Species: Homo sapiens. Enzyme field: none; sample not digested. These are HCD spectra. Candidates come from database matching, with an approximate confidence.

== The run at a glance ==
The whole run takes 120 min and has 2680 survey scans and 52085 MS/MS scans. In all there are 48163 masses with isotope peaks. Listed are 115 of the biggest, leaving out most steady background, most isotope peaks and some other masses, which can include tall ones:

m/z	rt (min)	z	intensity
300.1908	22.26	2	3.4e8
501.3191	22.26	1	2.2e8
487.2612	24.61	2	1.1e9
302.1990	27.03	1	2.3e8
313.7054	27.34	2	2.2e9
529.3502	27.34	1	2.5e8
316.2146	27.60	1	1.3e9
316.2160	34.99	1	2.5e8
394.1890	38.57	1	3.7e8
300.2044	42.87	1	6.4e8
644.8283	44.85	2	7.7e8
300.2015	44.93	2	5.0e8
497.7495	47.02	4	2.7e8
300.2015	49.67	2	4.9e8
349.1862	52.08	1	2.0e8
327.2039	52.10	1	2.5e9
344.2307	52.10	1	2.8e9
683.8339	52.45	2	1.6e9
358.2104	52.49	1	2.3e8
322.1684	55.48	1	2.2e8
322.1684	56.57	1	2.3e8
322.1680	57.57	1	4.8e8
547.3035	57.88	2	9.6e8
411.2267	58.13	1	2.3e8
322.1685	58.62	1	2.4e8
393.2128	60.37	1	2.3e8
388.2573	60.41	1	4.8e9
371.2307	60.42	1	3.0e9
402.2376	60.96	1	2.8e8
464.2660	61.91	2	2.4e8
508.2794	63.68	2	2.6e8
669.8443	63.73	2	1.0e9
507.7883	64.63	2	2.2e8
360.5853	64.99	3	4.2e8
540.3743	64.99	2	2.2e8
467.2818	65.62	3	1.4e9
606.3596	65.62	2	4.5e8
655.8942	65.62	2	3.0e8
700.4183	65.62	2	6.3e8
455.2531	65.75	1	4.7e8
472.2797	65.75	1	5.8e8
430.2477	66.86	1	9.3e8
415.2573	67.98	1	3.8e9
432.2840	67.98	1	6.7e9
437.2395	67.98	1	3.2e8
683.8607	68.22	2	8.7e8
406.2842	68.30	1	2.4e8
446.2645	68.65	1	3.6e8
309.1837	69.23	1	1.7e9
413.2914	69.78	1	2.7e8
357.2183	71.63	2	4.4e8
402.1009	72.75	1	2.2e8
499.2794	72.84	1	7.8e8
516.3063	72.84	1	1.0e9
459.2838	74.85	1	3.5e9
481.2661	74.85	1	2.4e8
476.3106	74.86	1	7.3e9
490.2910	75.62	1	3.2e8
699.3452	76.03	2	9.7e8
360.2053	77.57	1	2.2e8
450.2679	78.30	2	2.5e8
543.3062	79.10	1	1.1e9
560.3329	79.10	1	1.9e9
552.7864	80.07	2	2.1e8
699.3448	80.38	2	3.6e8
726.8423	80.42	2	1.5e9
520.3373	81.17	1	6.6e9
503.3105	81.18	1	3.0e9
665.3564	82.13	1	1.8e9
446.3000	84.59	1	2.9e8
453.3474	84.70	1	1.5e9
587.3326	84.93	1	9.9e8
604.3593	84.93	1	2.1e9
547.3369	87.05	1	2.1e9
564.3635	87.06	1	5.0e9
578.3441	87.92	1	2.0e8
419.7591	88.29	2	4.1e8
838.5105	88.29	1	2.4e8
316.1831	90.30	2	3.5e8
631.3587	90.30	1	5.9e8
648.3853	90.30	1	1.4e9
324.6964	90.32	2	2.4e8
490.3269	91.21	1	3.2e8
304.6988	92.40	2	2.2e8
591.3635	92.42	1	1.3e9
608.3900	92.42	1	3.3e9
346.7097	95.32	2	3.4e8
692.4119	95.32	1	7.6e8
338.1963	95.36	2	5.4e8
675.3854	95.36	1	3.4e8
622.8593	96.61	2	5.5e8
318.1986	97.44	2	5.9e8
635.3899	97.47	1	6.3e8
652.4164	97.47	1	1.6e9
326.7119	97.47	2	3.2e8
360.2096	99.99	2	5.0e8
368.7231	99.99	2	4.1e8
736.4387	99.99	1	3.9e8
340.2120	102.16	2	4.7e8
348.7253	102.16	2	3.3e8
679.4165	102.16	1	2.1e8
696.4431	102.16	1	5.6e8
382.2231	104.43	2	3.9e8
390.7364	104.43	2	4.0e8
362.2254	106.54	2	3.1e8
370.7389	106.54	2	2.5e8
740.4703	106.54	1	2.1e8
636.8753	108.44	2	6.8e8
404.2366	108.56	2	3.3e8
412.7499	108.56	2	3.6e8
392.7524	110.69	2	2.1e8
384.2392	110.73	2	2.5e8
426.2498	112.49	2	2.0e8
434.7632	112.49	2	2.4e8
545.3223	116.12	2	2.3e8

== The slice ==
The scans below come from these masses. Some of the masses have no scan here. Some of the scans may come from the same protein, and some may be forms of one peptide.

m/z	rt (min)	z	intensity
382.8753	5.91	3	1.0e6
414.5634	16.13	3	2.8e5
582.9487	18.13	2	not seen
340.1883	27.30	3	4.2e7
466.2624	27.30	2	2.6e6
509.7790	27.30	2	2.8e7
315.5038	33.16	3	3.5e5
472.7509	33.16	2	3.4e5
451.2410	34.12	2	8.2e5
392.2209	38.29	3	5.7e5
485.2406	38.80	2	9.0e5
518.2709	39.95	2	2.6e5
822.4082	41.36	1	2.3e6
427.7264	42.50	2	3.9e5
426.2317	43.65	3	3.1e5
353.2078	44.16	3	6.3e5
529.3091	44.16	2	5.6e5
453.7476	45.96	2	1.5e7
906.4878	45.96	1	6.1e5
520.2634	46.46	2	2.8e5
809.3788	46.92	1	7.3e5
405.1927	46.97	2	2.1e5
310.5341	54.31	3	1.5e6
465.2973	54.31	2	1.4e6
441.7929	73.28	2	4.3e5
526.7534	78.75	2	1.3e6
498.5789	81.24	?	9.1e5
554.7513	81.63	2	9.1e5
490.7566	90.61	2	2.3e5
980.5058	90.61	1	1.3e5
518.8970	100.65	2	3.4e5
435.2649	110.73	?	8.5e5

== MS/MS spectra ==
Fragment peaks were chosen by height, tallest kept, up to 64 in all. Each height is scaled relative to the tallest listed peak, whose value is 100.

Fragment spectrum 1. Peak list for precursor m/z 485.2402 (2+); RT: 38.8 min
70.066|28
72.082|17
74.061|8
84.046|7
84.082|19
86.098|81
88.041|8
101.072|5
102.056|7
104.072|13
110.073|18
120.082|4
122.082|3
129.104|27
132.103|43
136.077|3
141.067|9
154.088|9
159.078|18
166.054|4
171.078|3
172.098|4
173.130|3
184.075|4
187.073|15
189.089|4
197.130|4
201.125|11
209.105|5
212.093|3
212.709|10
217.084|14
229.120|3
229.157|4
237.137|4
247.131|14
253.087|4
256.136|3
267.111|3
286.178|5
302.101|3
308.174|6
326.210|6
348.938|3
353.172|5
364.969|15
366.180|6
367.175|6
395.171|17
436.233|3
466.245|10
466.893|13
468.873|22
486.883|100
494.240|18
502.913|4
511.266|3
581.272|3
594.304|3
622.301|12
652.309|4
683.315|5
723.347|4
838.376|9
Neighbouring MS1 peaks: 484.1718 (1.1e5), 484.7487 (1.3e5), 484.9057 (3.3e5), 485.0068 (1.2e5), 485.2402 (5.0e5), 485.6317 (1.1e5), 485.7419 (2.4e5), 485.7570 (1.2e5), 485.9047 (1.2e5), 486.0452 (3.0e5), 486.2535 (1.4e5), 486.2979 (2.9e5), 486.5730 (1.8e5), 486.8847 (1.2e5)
Labelled peaks:
* 132.10 = y1+
* 247.13 = y2+
* 187.07 = b2+
* 395.17 = b4+
* 494.24 = b5+
* 622.30 = b6+
* 723.35 = b7+
* 838.38 = b8+
* 229.12 = y2-H2O+
* 353.17 = b7-H2O++
* 159.08 = a2+
* 367.18 = a4+
* 466.25 = a5+
* 594.30 = a6+
* 308.17 = internal AHV
* 436.23 = internal AHVQ
* 72.08 = imm V
* 74.06 = imm T
* 84.05 = imm E-H2O
* 86.10 = imm L/I
* 88.04 = imm D
* 101.07 = imm Q
* 102.06 = imm E
* 110.07 = imm H
Possible identities:
1) GEAHVQTDI	95%

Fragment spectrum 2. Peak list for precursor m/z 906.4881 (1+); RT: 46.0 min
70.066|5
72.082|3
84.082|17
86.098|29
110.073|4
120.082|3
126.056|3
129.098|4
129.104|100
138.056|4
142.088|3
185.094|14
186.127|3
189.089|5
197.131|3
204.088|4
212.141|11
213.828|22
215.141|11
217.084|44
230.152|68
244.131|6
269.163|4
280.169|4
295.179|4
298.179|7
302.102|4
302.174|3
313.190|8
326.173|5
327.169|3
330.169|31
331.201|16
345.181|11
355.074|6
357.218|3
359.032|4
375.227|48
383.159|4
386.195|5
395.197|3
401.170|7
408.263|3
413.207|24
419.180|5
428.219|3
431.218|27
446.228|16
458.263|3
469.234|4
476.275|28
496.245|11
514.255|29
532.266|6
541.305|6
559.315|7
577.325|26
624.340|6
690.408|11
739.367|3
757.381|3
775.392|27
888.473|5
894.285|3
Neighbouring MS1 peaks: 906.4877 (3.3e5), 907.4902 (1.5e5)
Labelled peaks:
* 375.23 = y3+
* 476.28 = y4+
* 577.33 = y5+
* 690.41 = y6+
* 217.08 = b2+
* 330.17 = b3+
* 431.22 = b4+
* 532.27 = b5+
* 775.39 = b7+
* 357.22 = y3-H2O+
* 458.26 = y4-H2O+
* 559.32 = y5-H2O+
* 413.21 = b4-H2O+
* 514.26 = b5-H2O+
* 757.38 = b7-H2O+
* 189.09 = a2+
* 302.17 = a3+
* 888.47 = precursor-H2O+
* 197.13 = internal IT-H2O
* 212.14 = internal TK-H2O
* 215.14 = internal IT
* 230.15 = internal TK
* 244.13 = internal KD
* 313.19 = internal TTK-H2O
* 327.17 = internal TKD-H2O
* 331.20 = internal TTK
* 345.18 = internal TKD
* 446.23 = internal TTKD
* 84.08 = imm K-NH3
* 86.10 = imm L/I
Possible identities:
1) SEITTKDL	99%

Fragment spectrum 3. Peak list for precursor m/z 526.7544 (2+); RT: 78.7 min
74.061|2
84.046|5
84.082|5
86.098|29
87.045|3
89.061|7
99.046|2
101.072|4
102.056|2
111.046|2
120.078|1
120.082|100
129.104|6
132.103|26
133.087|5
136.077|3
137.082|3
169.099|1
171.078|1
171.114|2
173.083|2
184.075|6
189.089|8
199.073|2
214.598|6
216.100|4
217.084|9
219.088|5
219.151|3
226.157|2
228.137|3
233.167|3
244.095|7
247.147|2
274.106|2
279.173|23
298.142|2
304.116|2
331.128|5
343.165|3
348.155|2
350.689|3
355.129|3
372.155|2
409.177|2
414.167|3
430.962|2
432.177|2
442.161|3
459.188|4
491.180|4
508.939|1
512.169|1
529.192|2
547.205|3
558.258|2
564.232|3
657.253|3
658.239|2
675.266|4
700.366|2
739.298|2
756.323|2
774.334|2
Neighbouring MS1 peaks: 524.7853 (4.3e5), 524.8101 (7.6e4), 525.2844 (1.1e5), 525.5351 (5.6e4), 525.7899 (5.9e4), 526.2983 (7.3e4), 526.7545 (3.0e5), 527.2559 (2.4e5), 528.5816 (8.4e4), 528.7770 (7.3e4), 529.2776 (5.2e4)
Labelled peaks:
* 132.10 = y1+
* 279.17 = y2+
* 217.08 = b2+
* 304.12 = b3+
* 432.18 = b4+
* 547.21 = b5+
* 675.27 = b6+
* 774.33 = b7+
* 199.07 = b2-H2O+
* 414.17 = b4-H2O+
* 529.19 = b5-H2O+
* 657.25 = b6-H2O+
* 658.24 = b6-NH3+
* 756.32 = b7-H2O+
* 189.09 = a2+
* 216.10 = internal SQ
* 219.15 = internal VF-CO
* 228.14 = internal QV
* 244.10 = internal QD
* 247.15 = internal VF
* 331.13 = internal SQD
* 343.17 = internal DQV
* 372.16 = internal QDQ
* 459.19 = internal SQDQ
* 84.05 = imm E-H2O
* 86.10 = imm L/I
* 101.07 = imm Q
* 102.06 = imm E
* 120.08 = imm F
Possible identities:
1) SESQDQVFL	99%

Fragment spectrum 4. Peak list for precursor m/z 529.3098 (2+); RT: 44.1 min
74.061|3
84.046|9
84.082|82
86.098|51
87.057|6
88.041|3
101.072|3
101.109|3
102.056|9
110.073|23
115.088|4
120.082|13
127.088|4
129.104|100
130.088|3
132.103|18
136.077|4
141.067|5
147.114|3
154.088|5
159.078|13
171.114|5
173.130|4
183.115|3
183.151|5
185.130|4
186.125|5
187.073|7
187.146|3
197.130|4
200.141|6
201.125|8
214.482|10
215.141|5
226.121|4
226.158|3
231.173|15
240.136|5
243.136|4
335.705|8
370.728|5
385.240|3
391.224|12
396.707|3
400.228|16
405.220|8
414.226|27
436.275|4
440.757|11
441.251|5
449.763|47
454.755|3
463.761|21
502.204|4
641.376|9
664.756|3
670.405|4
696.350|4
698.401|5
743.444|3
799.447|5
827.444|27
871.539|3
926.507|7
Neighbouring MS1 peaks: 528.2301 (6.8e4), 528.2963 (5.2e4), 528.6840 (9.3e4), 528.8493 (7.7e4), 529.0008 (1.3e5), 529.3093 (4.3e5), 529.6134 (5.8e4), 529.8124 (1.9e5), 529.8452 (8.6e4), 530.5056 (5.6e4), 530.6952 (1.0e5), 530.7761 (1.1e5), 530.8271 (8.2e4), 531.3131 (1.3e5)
Labelled peaks:
* 132.10 = y1+
* 231.17 = y2+
* 743.44 = y6+
* 871.54 = y7+
* 436.28 = y7++
* 187.07 = b2+
* 698.40 = b6+
* 827.44 = b7+
* 414.23 = b7++
* 926.51 = b8+
* 463.76 = b8++
* 405.22 = b7-H2O++
* 454.76 = b8-H2O++
* 159.08 = a2+
* 670.41 = a6+
* 799.45 = a7+
* 84.05 = imm E-H2O
* 84.08 = imm K-NH3
* 86.10 = imm L/I
* 87.06 = imm N
* 101.11 = imm K
* 102.06 = imm E
Possible identities:
1) GEKRNLEVL	99%

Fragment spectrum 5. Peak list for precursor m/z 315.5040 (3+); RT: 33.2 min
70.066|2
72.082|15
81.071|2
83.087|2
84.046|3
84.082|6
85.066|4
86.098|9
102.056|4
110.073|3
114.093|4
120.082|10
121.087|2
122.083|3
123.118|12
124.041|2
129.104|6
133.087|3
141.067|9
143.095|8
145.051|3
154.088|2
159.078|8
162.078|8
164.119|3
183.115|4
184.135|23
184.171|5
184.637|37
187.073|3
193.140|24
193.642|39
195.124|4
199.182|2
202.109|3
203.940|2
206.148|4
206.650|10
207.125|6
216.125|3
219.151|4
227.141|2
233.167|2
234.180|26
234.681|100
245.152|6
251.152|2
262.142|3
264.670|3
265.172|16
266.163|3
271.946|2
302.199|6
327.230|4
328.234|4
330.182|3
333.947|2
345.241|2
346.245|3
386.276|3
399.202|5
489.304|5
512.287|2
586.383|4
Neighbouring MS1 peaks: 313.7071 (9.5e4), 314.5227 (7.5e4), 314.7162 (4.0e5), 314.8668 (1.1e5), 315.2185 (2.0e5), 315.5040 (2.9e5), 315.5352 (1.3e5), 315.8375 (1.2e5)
Labelled peaks:
* 262.14 = y2+
* 399.20 = y3+
* 512.29 = y4+
* 330.18 = y5++
* 187.07 = b2+
* 159.08 = a2+
* 72.08 = imm V
* 84.05 = imm E-H2O
* 84.08 = imm K-NH3
* 86.10 = imm L/I
* 102.06 = imm E
* 110.07 = imm H
* 120.08 = imm F
* 121.09 = imm F M+1
Possible identities:
1) GEVFIHKD	90%

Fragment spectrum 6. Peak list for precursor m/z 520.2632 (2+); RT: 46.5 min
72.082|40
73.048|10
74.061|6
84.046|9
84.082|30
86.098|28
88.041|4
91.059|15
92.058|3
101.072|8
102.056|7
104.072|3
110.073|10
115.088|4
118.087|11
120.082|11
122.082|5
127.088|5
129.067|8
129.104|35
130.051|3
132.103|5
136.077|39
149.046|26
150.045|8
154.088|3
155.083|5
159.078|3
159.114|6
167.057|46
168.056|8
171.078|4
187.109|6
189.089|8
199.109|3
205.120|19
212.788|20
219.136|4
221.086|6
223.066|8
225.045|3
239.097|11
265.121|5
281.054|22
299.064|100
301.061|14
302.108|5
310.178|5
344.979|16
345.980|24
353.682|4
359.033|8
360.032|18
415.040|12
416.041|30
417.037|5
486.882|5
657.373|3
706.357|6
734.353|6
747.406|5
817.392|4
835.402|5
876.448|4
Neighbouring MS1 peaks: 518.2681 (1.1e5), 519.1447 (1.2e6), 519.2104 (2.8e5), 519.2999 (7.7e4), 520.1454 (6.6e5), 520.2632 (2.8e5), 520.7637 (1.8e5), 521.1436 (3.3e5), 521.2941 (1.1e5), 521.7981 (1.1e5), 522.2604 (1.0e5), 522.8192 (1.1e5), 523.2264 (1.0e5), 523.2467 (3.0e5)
Labelled peaks:
* 118.09 = y1+
* 205.12 = y2+
* 747.41 = y7+
* 876.45 = y8+
* 734.35 = b6+
* 835.40 = b7+
* 187.11 = y2-H2O+
* 817.39 = b7-H2O+
* 265.12 = a2+
* 706.36 = a6+
* 72.08 = imm V
* 74.06 = imm T
* 84.05 = imm E-H2O
* 86.10 = imm L/I
* 88.04 = imm D
* 102.06 = imm E
* 136.08 = imm Y
Possible identities:
1) YEDRGITSV	99%

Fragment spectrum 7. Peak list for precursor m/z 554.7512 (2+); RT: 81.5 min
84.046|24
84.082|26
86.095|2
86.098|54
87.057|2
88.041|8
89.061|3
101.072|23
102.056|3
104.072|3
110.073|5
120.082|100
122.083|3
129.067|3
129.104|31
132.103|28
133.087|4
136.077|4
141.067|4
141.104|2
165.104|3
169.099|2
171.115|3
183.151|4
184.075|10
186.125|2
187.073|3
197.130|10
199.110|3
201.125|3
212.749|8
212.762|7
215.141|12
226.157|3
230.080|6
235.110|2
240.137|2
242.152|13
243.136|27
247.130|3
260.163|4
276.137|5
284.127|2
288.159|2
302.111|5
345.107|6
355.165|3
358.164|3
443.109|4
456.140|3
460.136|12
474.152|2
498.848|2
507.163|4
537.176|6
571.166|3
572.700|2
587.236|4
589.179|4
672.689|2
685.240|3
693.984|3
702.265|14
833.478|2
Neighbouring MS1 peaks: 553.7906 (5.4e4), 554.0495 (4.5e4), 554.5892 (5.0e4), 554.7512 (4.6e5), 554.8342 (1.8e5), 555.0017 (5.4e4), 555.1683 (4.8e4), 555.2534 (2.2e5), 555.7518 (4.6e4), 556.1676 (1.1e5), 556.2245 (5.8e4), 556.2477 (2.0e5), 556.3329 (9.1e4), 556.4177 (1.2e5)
Labelled peaks:
* 132.10 = y1+
* 260.16 = y2+
* 243.14 = b2+
* 358.16 = b3+
* 587.24 = b5+
* 702.27 = b6+
* 242.15 = y2-H2O+
* 685.24 = b6-NH3+
* 215.14 = a2+
* 230.08 = internal DN
* 276.14 = internal FQ
* 345.11 = internal DND
* 460.14 = internal DNDD
* 474.15 = internal EDND
* 84.05 = imm E-H2O
* 86.10 = imm L/I
* 87.06 = imm N
* 88.04 = imm D
* 101.07 = imm Q
* 102.06 = imm E
* 120.08 = imm F
Possible identities:
1) IEDNDDFQL	99%

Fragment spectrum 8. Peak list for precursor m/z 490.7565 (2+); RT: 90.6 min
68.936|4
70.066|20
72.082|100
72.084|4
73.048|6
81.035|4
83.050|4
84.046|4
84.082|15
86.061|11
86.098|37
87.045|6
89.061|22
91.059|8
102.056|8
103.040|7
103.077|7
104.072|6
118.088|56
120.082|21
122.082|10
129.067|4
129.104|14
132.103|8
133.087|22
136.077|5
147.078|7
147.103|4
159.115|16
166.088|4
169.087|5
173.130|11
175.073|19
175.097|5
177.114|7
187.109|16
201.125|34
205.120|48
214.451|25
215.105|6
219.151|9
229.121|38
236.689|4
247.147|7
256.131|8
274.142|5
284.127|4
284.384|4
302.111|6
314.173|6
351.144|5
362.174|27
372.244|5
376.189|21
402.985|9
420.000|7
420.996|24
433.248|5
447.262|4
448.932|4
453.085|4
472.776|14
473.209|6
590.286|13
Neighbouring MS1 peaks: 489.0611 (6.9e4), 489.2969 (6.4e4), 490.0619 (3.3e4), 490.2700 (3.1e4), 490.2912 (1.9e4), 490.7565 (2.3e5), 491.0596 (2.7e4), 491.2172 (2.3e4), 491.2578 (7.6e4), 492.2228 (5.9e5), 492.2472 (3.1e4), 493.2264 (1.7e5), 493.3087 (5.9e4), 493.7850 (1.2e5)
Labelled peaks:
* 118.09 = y1+
* 205.12 = y2+
* 229.12 = b2+
* 376.19 = b3+
* 590.29 = b5+
* 187.11 = y2-H2O+
* 274.14 = y3-H2O+
* 201.13 = a2+
* 147.08 = internal SS-CO
* 175.07 = internal SS
* 215.11 = internal VD
* 219.15 = internal FV-CO
* 247.15 = internal FV
* 314.17 = internal VDV
* 362.17 = internal FVD
* 72.08 = imm V
* 84.05 = imm E-H2O
* 102.06 = imm E
* 120.08 = imm F
Possible identities:
1) VEFVDVSSV	99%

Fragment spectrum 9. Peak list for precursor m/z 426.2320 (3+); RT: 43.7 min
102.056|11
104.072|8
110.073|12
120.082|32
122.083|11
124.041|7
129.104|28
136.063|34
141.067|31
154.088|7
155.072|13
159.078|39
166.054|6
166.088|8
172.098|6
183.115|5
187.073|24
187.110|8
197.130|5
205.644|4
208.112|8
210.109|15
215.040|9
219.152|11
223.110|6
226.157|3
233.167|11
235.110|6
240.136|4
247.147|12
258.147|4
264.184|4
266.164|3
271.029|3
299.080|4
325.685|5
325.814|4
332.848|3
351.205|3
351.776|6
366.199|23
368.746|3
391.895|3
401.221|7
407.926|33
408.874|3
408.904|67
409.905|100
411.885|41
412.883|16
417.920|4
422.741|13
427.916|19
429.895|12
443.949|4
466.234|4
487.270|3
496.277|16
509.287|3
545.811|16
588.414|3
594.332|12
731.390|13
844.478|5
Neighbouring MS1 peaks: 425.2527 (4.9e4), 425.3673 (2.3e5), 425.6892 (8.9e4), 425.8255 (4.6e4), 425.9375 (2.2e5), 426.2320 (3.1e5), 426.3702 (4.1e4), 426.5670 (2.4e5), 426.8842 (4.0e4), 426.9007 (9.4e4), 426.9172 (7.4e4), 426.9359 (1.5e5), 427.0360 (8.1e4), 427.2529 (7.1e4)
Against scan 5, the neutral mass is about 332.18 Da heavier. The peaks in common include scan 5's b2+. Moved by the same mass, divided by the ion's charge: scan 5's y2+ to 594.33 (y5+ here), y3+ to 731.39 (y6+ here), y4+ to 844.48 (y7+ here), y5++ to 496.28 (y8++ here).
Labelled peaks:
* 166.09 = y1+
* 223.11 = y2+
* 351.21 = y3+
* 466.23 = y4+
* 594.33 = y5+
* 731.39 = y6+
* 366.20 = y6++
* 844.48 = y7+
* 422.74 = y7++
* 496.28 = y8++
* 545.81 = y9++
* 187.07 = b2+
* 487.27 = y8-H2O++
* 159.08 = a2+
* 258.15 = a3+
* 509.29 = internal HKDK
* 102.06 = imm E
* 110.07 = imm H
* 120.08 = imm F
Possible identities:
1) GEVFIHKDKGF	99%

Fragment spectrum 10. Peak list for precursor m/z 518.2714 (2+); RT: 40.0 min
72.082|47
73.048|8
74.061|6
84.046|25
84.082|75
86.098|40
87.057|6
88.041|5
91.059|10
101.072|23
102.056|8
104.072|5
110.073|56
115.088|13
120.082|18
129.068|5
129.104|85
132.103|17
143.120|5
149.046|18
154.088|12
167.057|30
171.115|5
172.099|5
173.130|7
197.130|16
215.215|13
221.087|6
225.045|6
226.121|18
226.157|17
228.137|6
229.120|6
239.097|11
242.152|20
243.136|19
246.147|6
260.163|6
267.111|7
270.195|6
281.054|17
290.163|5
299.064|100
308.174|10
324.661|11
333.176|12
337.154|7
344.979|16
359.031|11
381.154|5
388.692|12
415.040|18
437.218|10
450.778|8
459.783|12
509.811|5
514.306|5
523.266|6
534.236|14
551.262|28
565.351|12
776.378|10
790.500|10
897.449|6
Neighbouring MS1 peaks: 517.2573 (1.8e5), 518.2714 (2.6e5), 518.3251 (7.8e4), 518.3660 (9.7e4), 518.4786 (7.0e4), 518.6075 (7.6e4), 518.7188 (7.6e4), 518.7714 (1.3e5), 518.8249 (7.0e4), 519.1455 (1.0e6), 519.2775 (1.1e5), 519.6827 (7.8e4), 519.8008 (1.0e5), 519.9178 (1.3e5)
Labelled peaks:
* 132.10 = y1+
* 260.16 = y2+
* 171.12 = b2+
* 308.17 = b3+
* 437.22 = b4+
* 551.26 = b5+
* 324.66 = b6++
* 776.38 = b7+
* 388.69 = b7++
* 242.15 = y2-H2O+
* 243.14 = y2-NH3+
* 290.16 = b3-H2O+
* 534.24 = b5-NH3+
* 143.12 = a2+
* 523.27 = a5+
* 381.15 = internal HEN
* 84.05 = imm E-H2O
* 86.10 = imm L/I
* 87.06 = imm N
* 101.07 = imm Q
* 102.06 = imm E
* 110.07 = imm H
Possible identities:
1) GIHENPQQL	99%

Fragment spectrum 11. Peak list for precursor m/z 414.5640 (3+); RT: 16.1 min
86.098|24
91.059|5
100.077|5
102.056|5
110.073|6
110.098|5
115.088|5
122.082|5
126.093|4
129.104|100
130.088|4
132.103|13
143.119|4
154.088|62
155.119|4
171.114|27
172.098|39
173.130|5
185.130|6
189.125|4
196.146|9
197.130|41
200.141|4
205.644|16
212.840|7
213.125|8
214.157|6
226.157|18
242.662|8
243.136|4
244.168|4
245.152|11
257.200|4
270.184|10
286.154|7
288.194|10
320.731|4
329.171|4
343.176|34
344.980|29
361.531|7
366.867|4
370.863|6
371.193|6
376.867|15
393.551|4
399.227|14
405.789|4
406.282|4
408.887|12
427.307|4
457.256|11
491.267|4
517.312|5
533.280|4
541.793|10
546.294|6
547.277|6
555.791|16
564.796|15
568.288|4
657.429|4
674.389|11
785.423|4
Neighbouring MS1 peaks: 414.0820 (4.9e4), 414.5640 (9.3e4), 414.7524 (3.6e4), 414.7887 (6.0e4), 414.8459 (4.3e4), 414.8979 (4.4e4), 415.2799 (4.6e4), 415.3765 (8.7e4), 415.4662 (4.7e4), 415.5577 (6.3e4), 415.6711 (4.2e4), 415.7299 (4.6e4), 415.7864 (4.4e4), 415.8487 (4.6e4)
Labelled peaks:
* 132.10 = y1+
* 546.29 = y4+
* 674.39 = y5+
* 286.15 = b2+
* 343.18 = b3+
* 568.29 = b5+
* 491.27 = b8++
* 555.79 = b9++
* 243.14 = y2-H2O+
* 785.42 = y6-NH3+
* 547.28 = b9-NH3++
* 408.89 = precursor-NH3+++
* 86.10 = imm L/I
* 102.06 = imm E
Possible identities:
1) REGPQKREEL	99%

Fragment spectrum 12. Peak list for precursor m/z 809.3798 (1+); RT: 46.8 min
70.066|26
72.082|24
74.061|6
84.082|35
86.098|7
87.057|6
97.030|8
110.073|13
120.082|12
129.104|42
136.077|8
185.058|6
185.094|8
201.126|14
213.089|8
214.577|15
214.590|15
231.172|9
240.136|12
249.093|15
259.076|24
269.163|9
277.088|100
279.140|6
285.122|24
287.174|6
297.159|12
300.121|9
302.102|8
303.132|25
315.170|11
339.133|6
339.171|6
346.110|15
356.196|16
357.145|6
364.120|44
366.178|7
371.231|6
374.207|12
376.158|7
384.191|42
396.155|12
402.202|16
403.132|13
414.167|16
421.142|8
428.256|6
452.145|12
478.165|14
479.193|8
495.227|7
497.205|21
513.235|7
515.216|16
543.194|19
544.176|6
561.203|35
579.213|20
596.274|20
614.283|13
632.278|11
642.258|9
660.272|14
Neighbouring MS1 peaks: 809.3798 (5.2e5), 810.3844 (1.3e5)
Labelled peaks:
* 231.17 = y2+
* 277.09 = b2+
* 364.12 = b3+
* 421.14 = b4+
* 478.17 = b5+
* 579.21 = b6+
* 371.23 = y4-H2O+
* 428.26 = y5-H2O+
* 213.09 = b2-CH4SO+
* 300.12 = b3-CH4SO+
* 357.15 = b4-CH4SO+
* 403.13 = b4-H2O+
* 414.17 = b5-CH4SO+
* 515.22 = b6-CH4SO+
* 561.20 = b6-H2O+
* 614.28 = b7-CH4SO+
* 660.27 = b7-H2O+
* 249.09 = a2+
* 303.13 = internal SGGT
* 315.17 = internal GGTV
* 72.08 = imm V
* 74.06 = imm T
* 86.10 = imm L/I
Possible identities:
1) M(+15.99)ESGGTVL	99%

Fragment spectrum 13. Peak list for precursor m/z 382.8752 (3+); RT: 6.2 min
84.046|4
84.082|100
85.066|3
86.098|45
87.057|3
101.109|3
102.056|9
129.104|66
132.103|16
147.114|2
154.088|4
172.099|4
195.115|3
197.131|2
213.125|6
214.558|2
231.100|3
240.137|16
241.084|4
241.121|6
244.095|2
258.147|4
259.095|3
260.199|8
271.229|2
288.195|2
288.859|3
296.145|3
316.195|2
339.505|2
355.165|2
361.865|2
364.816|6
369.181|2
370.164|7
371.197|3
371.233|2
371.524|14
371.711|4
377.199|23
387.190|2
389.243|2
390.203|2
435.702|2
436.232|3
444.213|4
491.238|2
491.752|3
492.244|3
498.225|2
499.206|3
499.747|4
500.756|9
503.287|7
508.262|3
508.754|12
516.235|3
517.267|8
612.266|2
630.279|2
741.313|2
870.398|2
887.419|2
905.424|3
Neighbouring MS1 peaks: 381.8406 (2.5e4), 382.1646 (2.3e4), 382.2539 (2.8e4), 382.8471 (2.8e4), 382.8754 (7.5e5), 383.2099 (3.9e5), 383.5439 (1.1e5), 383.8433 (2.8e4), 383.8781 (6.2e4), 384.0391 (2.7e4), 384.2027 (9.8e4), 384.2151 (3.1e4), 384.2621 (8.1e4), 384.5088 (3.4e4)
Labelled peaks:
* 132.10 = y1+
* 260.20 = y2+
* 389.24 = y3+
* 503.29 = y4+
* 316.20 = y5++
* 258.15 = b2+
* 387.19 = b3+
* 516.24 = b4+
* 887.42 = b7+
* 444.21 = b7++
* 508.26 = b8++
* 371.23 = y3-H2O+
* 371.71 = y6-H2O++
* 436.23 = y7-H2O++
* 500.76 = y8-H2O++
* 240.14 = b2-H2O+
* 241.12 = b2-NH3+
* 369.18 = b3-H2O+
* 370.16 = b3-NH3+
* 498.23 = b4-H2O+
* 499.21 = b4-NH3+
* 870.40 = b7-NH3+
* 435.70 = b7-NH3++
* 499.75 = b8-NH3++
* 101.11 = a1+
* 377.20 = precursor-NH3+++
* 84.05 = imm E-H2O
* 84.08 = imm K-NH3
* 86.10 = imm L/I
* 87.06 = imm N
* 102.06 = imm E
Possible identities:
1) KEEEKNEKL	99%

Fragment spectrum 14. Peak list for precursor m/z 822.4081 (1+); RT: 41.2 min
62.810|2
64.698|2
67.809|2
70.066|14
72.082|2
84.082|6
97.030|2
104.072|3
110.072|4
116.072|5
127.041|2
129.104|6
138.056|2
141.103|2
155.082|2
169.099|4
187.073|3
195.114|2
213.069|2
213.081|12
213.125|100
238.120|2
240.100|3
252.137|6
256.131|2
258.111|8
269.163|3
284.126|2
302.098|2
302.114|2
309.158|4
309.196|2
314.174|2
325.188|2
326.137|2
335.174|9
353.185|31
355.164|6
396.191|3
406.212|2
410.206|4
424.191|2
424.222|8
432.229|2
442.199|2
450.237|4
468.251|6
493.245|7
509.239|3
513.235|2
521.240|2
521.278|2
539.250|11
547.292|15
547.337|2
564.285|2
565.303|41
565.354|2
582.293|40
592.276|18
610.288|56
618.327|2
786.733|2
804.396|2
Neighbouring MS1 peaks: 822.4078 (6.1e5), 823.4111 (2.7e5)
Labelled peaks:
* 116.07 = y1+
* 213.13 = y2+
* 314.17 = y3+
* 468.25 = y5+
* 565.30 = y6+
* 187.07 = b2+
* 258.11 = b3+
* 355.16 = b4+
* 509.24 = b6+
* 610.29 = b7+
* 195.11 = y2-H2O+
* 353.19 = y4-H2O+
* 450.24 = y5-H2O+
* 547.29 = y6-H2O+
* 618.33 = y7-H2O+
* 592.28 = b7-H2O+
* 582.29 = a7+
* 804.40 = precursor-H2O+
* 141.10 = internal AP-CO
* 155.08 = internal PG
* 169.10 = internal AP
* 238.12 = internal PGT-H2O
* 252.14 = internal PPG
* 256.13 = internal PGT
* 70.07 = imm P
Possible identities:
1) GEAPPGTPP	55%
2) DAAPPSAPP	40%

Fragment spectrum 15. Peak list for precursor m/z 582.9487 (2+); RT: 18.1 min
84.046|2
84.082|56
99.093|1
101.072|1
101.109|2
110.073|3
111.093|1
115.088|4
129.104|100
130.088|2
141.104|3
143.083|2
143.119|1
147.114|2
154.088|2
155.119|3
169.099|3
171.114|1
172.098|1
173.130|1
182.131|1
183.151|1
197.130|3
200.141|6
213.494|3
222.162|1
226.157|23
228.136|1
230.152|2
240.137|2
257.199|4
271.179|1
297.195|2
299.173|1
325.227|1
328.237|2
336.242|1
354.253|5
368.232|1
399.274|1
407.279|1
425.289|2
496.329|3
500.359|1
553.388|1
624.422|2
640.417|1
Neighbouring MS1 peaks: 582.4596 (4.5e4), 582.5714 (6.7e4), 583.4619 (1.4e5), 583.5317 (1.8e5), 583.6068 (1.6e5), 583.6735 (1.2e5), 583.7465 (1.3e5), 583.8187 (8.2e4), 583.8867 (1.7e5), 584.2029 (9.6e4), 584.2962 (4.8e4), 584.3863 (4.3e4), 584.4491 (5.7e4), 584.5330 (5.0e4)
Labelled peaks: none
Possible identities: unassigned

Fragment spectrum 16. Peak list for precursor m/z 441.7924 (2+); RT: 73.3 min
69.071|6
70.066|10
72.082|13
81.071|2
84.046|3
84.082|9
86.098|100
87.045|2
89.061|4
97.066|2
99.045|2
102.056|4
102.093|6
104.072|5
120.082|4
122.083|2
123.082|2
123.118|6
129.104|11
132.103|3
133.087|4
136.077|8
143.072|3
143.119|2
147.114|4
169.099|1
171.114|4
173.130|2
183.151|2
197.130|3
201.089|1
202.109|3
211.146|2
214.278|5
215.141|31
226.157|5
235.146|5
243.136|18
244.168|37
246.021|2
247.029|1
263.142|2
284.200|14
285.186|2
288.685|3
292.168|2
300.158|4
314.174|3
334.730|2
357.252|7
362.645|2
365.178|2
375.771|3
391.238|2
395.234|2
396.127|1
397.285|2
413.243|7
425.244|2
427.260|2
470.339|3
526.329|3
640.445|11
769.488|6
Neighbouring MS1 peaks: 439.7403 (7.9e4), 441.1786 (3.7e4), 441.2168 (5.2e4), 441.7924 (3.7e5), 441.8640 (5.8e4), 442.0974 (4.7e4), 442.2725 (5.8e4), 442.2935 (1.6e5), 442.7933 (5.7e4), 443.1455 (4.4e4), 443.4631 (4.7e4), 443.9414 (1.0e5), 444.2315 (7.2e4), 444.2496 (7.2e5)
Labelled peaks:
* 147.11 = y1+
* 244.17 = y2+
* 357.25 = y3+
* 470.34 = y4+
* 640.45 = y6+
* 769.49 = y7+
* 243.14 = b2+
* 314.17 = b3+
* 413.24 = b4+
* 526.33 = b5+
* 129.10 = y1-H2O+
* 226.16 = y2-H2O+
* 395.23 = b4-H2O+
* 215.14 = a2+
* 143.12 = internal AV-CO
* 171.11 = internal AV
* 183.15 = internal LP-CO
* 201.09 = internal EA
* 211.15 = internal LP
* 284.20 = internal AVI
* 300.16 = internal EAV
* 397.29 = internal AVIL
* 70.07 = imm P
* 72.08 = imm V
* 84.05 = imm E-H2O
* 84.08 = imm K-NH3
* 86.10 = imm L/I
* 102.06 = imm E
Possible identities:
1) LEAVILPK	99%

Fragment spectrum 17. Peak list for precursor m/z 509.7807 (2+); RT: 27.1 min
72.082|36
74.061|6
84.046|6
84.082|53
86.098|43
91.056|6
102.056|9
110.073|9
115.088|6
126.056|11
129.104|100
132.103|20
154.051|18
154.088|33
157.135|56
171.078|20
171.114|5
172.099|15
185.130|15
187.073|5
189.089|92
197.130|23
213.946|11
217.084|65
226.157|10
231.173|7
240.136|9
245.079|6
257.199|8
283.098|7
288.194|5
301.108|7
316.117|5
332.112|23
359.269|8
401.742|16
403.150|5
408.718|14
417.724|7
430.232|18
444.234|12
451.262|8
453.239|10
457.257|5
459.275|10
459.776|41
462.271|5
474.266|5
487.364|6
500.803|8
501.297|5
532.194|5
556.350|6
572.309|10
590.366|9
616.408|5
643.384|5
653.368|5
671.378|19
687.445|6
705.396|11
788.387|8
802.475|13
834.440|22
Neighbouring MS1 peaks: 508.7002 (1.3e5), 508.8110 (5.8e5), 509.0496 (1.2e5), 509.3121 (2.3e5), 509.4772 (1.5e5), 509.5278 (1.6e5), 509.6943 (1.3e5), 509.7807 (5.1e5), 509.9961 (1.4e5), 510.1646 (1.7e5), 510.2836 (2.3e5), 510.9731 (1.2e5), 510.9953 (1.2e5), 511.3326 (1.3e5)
Labelled peaks:
* 132.10 = y1+
* 231.17 = y2+
* 359.27 = y3+
* 487.36 = y4+
* 616.41 = y5+
* 687.45 = y6+
* 802.48 = y7+
* 401.74 = y7++
* 217.08 = b2+
* 332.11 = b3+
* 403.15 = b4+
* 532.19 = b5+
* 788.39 = b7+
* 444.23 = b8++
* 457.26 = y8-H2O++
* 189.09 = a2+
* 316.12 = internal EDA
* 72.08 = imm V
* 84.05 = imm E-H2O
* 84.08 = imm K-NH3
* 86.10 = imm L/I
* 102.06 = imm E
Possible identities:
1) SEDAEKKVL	99%

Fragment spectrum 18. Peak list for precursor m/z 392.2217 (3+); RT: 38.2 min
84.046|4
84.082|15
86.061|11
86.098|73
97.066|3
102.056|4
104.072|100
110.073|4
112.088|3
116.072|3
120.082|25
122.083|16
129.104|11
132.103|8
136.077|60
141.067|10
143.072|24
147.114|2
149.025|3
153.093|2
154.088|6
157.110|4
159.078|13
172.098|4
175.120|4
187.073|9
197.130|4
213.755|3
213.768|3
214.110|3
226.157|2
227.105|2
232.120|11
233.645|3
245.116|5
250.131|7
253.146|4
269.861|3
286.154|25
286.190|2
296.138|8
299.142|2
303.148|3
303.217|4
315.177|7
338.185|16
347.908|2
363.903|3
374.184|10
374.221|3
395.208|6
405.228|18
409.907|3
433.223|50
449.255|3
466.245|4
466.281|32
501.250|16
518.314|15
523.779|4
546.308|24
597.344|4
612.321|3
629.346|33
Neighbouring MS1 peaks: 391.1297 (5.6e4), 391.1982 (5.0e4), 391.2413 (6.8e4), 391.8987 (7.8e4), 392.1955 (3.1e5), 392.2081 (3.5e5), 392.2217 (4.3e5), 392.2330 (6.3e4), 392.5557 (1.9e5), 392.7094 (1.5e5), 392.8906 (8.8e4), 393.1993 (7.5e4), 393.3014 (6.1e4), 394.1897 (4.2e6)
Labelled peaks:
* 147.11 = y1+
* 303.22 = y2+
* 466.28 = y3+
* 233.65 = y3++
* 629.35 = y4+
* 315.18 = y4++
* 286.15 = b2+
* 433.22 = b3+
* 546.31 = b4+
* 129.10 = y1-H2O+
* 286.19 = y2-NH3+
* 449.26 = y3-NH3+
* 612.32 = y4-NH3+
* 405.23 = a3+
* 518.31 = a4+
* 84.05 = imm E-H2O
* 84.08 = imm K-NH3
* 86.10 = imm L/I
* 102.06 = imm E
* 112.09 = imm R-NH3
* 120.08 = imm F
* 136.08 = imm Y
Possible identities:
1) REFLYYRK	99%

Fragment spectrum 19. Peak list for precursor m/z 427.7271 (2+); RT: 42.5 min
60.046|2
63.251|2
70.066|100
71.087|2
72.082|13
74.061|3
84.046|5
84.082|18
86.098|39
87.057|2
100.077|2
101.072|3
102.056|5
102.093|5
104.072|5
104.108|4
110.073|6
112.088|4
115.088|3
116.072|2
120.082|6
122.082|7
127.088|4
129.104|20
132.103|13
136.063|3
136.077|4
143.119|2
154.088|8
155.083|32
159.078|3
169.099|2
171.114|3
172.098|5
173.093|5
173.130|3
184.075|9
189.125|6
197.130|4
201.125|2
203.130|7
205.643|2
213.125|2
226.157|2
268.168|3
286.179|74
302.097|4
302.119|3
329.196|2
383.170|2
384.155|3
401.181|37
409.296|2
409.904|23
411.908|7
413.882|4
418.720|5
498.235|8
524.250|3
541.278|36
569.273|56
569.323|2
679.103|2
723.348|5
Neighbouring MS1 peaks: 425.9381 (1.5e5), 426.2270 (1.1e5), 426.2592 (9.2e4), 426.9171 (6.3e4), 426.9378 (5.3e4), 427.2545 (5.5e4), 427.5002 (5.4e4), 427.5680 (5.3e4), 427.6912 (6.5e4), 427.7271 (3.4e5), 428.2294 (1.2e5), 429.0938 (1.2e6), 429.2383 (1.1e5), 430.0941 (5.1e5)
Labelled peaks:
* 132.10 = y1+
* 189.13 = y2+
* 286.18 = y3+
* 401.18 = b3+
* 498.24 = b4+
* 569.27 = b5+
* 723.35 = b7+
* 171.11 = y2-H2O+
* 268.17 = y3-H2O+
* 383.17 = b3-H2O+
* 384.16 = b3-NH3+
* 541.28 = a5+
* 418.72 = precursor-H2O++
* 127.09 = internal PG-CO
* 155.08 = internal PG
* 169.10 = internal PA
* 70.07 = imm P
* 84.05 = imm E-H2O
* 86.10 = imm L/I
* 102.06 = imm E
* 112.09 = imm R-NH3
Possible identities:
1) REDPAPGL	99%

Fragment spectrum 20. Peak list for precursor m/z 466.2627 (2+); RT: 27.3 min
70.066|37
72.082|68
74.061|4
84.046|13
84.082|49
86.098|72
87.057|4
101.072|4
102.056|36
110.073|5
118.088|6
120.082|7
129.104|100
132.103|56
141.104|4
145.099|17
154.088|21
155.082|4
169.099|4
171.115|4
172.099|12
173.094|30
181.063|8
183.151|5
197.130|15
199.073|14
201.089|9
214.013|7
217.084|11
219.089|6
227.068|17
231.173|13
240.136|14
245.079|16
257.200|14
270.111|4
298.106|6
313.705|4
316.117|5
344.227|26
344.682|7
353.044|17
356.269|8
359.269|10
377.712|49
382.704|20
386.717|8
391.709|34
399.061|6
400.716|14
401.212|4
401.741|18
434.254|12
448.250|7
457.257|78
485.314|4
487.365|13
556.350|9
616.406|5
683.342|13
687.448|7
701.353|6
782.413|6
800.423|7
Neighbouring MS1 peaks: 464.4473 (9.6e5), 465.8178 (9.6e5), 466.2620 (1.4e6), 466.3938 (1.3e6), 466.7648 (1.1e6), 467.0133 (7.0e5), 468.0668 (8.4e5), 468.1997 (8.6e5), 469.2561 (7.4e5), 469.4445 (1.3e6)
Against scan 17, this peptide measures about 87.04 Da lighter. Shared peaks include scan 17's y1+, y2+, y3+, y4+, y5+, y6+ and y7++. Moved by the same mass, divided by the ion's charge: scan 17's b3+ to 245.08 (b2+ here), b4+ to 316.12 (b3+ here), b7+ to 701.35 (b6+ here), b8++ to 400.72 (b7++ here).
Labelled peaks:
* 132.10 = y1+
* 231.17 = y2+
* 359.27 = y3+
* 487.37 = y4+
* 616.41 = y5+
* 687.45 = y6+
* 344.23 = y6++
* 401.74 = y7++
* 245.08 = b2+
* 316.12 = b3+
* 701.35 = b6+
* 800.42 = b7+
* 400.72 = b7++
* 227.07 = b2-H2O+
* 298.11 = b3-H2O+
* 683.34 = b6-H2O+
* 782.41 = b7-H2O+
* 391.71 = b7-H2O++
* 102.06 = a1+
* 217.08 = a2+
* 457.26 = precursor-H2O++
* 173.09 = internal AE-CO
* 201.09 = internal AE
* 257.20 = internal KK
* 356.27 = internal KKV
* 485.31 = internal EKKV
* 72.08 = imm V
* 84.05 = imm E-H2O
* 84.08 = imm K-NH3
* 86.10 = imm L/I
* 401.21 = b7++ M+1
Possible identities:
1) EDAEKKVL	99%

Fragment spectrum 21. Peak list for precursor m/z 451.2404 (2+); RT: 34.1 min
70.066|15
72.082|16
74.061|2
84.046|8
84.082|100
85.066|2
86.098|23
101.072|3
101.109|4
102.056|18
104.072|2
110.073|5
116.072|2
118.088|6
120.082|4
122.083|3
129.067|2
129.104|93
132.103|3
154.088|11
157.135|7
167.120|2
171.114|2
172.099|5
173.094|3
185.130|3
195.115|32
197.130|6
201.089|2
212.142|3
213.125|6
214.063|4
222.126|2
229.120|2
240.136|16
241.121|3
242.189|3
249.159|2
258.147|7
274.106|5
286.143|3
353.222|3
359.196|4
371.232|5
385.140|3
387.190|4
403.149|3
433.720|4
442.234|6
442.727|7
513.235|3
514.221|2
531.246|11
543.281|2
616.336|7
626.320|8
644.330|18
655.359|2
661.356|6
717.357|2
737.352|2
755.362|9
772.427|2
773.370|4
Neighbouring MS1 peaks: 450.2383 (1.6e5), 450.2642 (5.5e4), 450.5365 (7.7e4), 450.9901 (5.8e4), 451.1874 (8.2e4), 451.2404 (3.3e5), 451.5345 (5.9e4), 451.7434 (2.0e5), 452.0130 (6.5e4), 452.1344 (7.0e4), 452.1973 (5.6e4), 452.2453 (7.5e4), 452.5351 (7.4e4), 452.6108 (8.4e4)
Labelled peaks:
* 116.07 = y1+
* 644.33 = y6+
* 773.37 = y7+
* 387.19 = y7++
* 258.15 = b2+
* 359.20 = b3+
* 543.28 = b5+
* 626.32 = y6-H2O+
* 755.36 = y7-H2O+
* 240.14 = b2-H2O+
* 241.12 = b2-NH3+
* 101.11 = a1+
* 442.23 = precursor-H2O++
* 442.73 = precursor-NH3++
* 70.07 = imm P
* 74.06 = imm T
* 84.05 = imm E-H2O
* 84.08 = imm K-NH3
* 102.06 = imm E
Possible identities:
1) KETPSKDP	85%
2) another sequence or form	15%

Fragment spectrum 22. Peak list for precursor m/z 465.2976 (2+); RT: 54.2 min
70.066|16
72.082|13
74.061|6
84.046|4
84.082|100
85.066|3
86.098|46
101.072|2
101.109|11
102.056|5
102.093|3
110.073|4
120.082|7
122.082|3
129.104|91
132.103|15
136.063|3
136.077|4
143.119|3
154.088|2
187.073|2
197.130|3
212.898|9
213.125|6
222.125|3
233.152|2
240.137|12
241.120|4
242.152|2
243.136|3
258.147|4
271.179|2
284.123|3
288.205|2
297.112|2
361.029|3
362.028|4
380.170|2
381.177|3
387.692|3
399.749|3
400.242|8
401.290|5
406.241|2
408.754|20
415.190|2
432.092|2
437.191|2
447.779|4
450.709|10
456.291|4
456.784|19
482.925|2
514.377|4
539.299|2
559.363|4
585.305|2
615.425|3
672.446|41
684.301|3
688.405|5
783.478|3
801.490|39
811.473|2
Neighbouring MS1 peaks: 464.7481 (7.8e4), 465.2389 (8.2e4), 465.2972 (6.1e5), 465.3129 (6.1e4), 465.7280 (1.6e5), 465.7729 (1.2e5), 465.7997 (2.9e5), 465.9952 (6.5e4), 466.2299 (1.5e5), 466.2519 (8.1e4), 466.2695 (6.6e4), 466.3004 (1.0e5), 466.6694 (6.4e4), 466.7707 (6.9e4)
Labelled peaks:
* 132.10 = y1+
* 288.21 = y2+
* 401.29 = y3+
* 514.38 = y4+
* 615.43 = y5+
* 672.45 = y6+
* 801.49 = y7+
* 258.15 = b2+
* 399.75 = b7++
* 271.18 = y2-NH3+
* 783.48 = y7-H2O+
* 240.14 = b2-H2O+
* 241.12 = b2-NH3+
* 101.11 = a1+
* 456.29 = precursor-H2O++
* 456.78 = precursor-NH3++
* 74.06 = imm T
* 84.05 = imm E-H2O
* 84.08 = imm K-NH3
* 86.10 = imm L/I
* 102.06 = imm E
Possible identities:
1) KEGTIIRL	98%

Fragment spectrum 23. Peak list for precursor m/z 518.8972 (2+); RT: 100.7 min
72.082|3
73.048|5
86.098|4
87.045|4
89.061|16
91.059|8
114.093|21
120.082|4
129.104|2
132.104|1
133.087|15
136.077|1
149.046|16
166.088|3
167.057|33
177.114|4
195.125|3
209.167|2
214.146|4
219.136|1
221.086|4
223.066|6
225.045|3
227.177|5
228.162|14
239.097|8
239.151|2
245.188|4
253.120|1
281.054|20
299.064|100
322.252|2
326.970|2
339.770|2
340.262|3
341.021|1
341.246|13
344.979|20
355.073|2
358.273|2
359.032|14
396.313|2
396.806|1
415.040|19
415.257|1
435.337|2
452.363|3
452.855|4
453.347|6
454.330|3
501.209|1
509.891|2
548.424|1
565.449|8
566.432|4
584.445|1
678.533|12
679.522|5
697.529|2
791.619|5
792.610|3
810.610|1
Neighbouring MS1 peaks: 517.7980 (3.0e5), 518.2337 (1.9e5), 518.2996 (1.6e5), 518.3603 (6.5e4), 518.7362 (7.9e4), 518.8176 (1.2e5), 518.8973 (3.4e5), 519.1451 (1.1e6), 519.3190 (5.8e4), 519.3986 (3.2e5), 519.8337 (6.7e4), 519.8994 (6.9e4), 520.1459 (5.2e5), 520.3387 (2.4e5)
Labelled peaks:
* 132.10 = y1+
* 245.19 = y2+
* 358.27 = y3+
* 584.45 = y5+
* 697.53 = y6+
* 810.61 = y7+
* 227.18 = b2+
* 340.26 = b3+
* 453.35 = b4+
* 566.43 = b5+
* 679.52 = b6+
* 792.61 = b7+
* 114.09 = y1-H2O+
* 209.17 = b2-H2O+
* 322.25 = b3-H2O+
* 435.34 = b4-H2O+
* 548.42 = b5-H2O+
* 509.89 = precursor-H2O++
* 86.10 = imm L/I
Possible identities:
1) LLLLLLLLL	15%
2) LLILILLLL	5%
3) LILILLLLL	5%
4) LLLLLLLLI	5%
5) another sequence or form	70%

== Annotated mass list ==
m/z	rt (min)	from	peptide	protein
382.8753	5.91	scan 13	KEEEKNEKL	SUGT1 (or a close relative)
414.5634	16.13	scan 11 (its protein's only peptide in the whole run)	REGPQKREEL	UGGT1 (rests on one peptide)
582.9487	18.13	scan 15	no label	-
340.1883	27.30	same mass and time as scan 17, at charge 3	SEDAEKKVL	YBX3
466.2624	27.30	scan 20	EDAEKKVL	YBX3
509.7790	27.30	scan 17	SEDAEKKVL	YBX3
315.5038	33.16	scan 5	GEVFIHKD	NONO
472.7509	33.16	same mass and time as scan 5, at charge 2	GEVFIHKD	NONO
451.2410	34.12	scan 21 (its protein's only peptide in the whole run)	KETPSKDP	SH3TC2 (rests on one peptide)
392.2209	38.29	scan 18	REFLYYRK	SUGP1
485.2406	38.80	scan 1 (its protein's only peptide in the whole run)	GEAHVQTDI	TMEM67 (rests on one peptide)
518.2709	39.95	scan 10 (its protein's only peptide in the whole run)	GIHENPQQL	WDHD1 (rests on one peptide)
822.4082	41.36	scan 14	GEAPPGTPP (uncertain)	ZNF428, if the peptide is right
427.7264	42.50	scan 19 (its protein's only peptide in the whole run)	REDPAPGL	JADE2 (rests on one peptide)
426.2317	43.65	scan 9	GEVFIHKDKGF	NONO
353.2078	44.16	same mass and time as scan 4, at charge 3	GEKRNLEVL	INTS1
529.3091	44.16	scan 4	GEKRNLEVL	INTS1
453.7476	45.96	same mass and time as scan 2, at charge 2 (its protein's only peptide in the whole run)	SEITTKDL	PTMA (rests on one peptide)
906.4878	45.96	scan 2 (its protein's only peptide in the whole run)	SEITTKDL	PTMA (rests on one peptide)
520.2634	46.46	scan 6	YEDRGITSV	CRYM
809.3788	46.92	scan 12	M(+15.99)ESGGTVL	SUGT1
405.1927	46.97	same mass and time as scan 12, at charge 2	M(+15.99)ESGGTVL	SUGT1
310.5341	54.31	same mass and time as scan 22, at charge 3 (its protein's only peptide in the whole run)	KEGTIIRL	RBM33 (rests on one peptide)
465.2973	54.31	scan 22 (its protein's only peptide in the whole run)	KEGTIIRL	RBM33 (rests on one peptide)
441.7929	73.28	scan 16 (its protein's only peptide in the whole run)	LEAVILPK	REXO5 (rests on one peptide)
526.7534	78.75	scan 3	SESQDQVFL	INTS1
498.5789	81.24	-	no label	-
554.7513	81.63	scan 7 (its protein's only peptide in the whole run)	IEDNDDFQL	SGO2 (rests on one peptide)
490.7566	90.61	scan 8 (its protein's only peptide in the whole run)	VEFVDVSSV	RBM39 (rests on one peptide)
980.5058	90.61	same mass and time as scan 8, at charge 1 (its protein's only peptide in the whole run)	VEFVDVSSV	RBM39 (rests on one peptide)
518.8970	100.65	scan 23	LLLLLLLLL (only a guess)	OTOF (or a close relative), if the peptide is right
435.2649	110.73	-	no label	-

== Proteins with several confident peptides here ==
- Scans 3 and 4: 2 peptides of Integrator complex subunit 1 (INTS1, Q8N201). These scans cover residues 567-575 and 1144-1152 of its 2190 residues.
- Scans 5 and 9: 2 peptides of Non-POU domain-containing octamer-binding protein (NONO, Q15233). These scans cover residues 101-111 of its 471 residues.
- Scans 12 and 13: 2 peptides of Protein SGT1 homolog (SUGT1, Q9Y2Z0). These scans cover residues 295-303 and 333-340 of its 365 residues. 1 of the peptides could also come from a close relative.
- Scans 17 and 20: 2 peptides of Y-box-binding protein 3 (YBX3, P16989). These scans cover residues 79-87 of its 372 residues.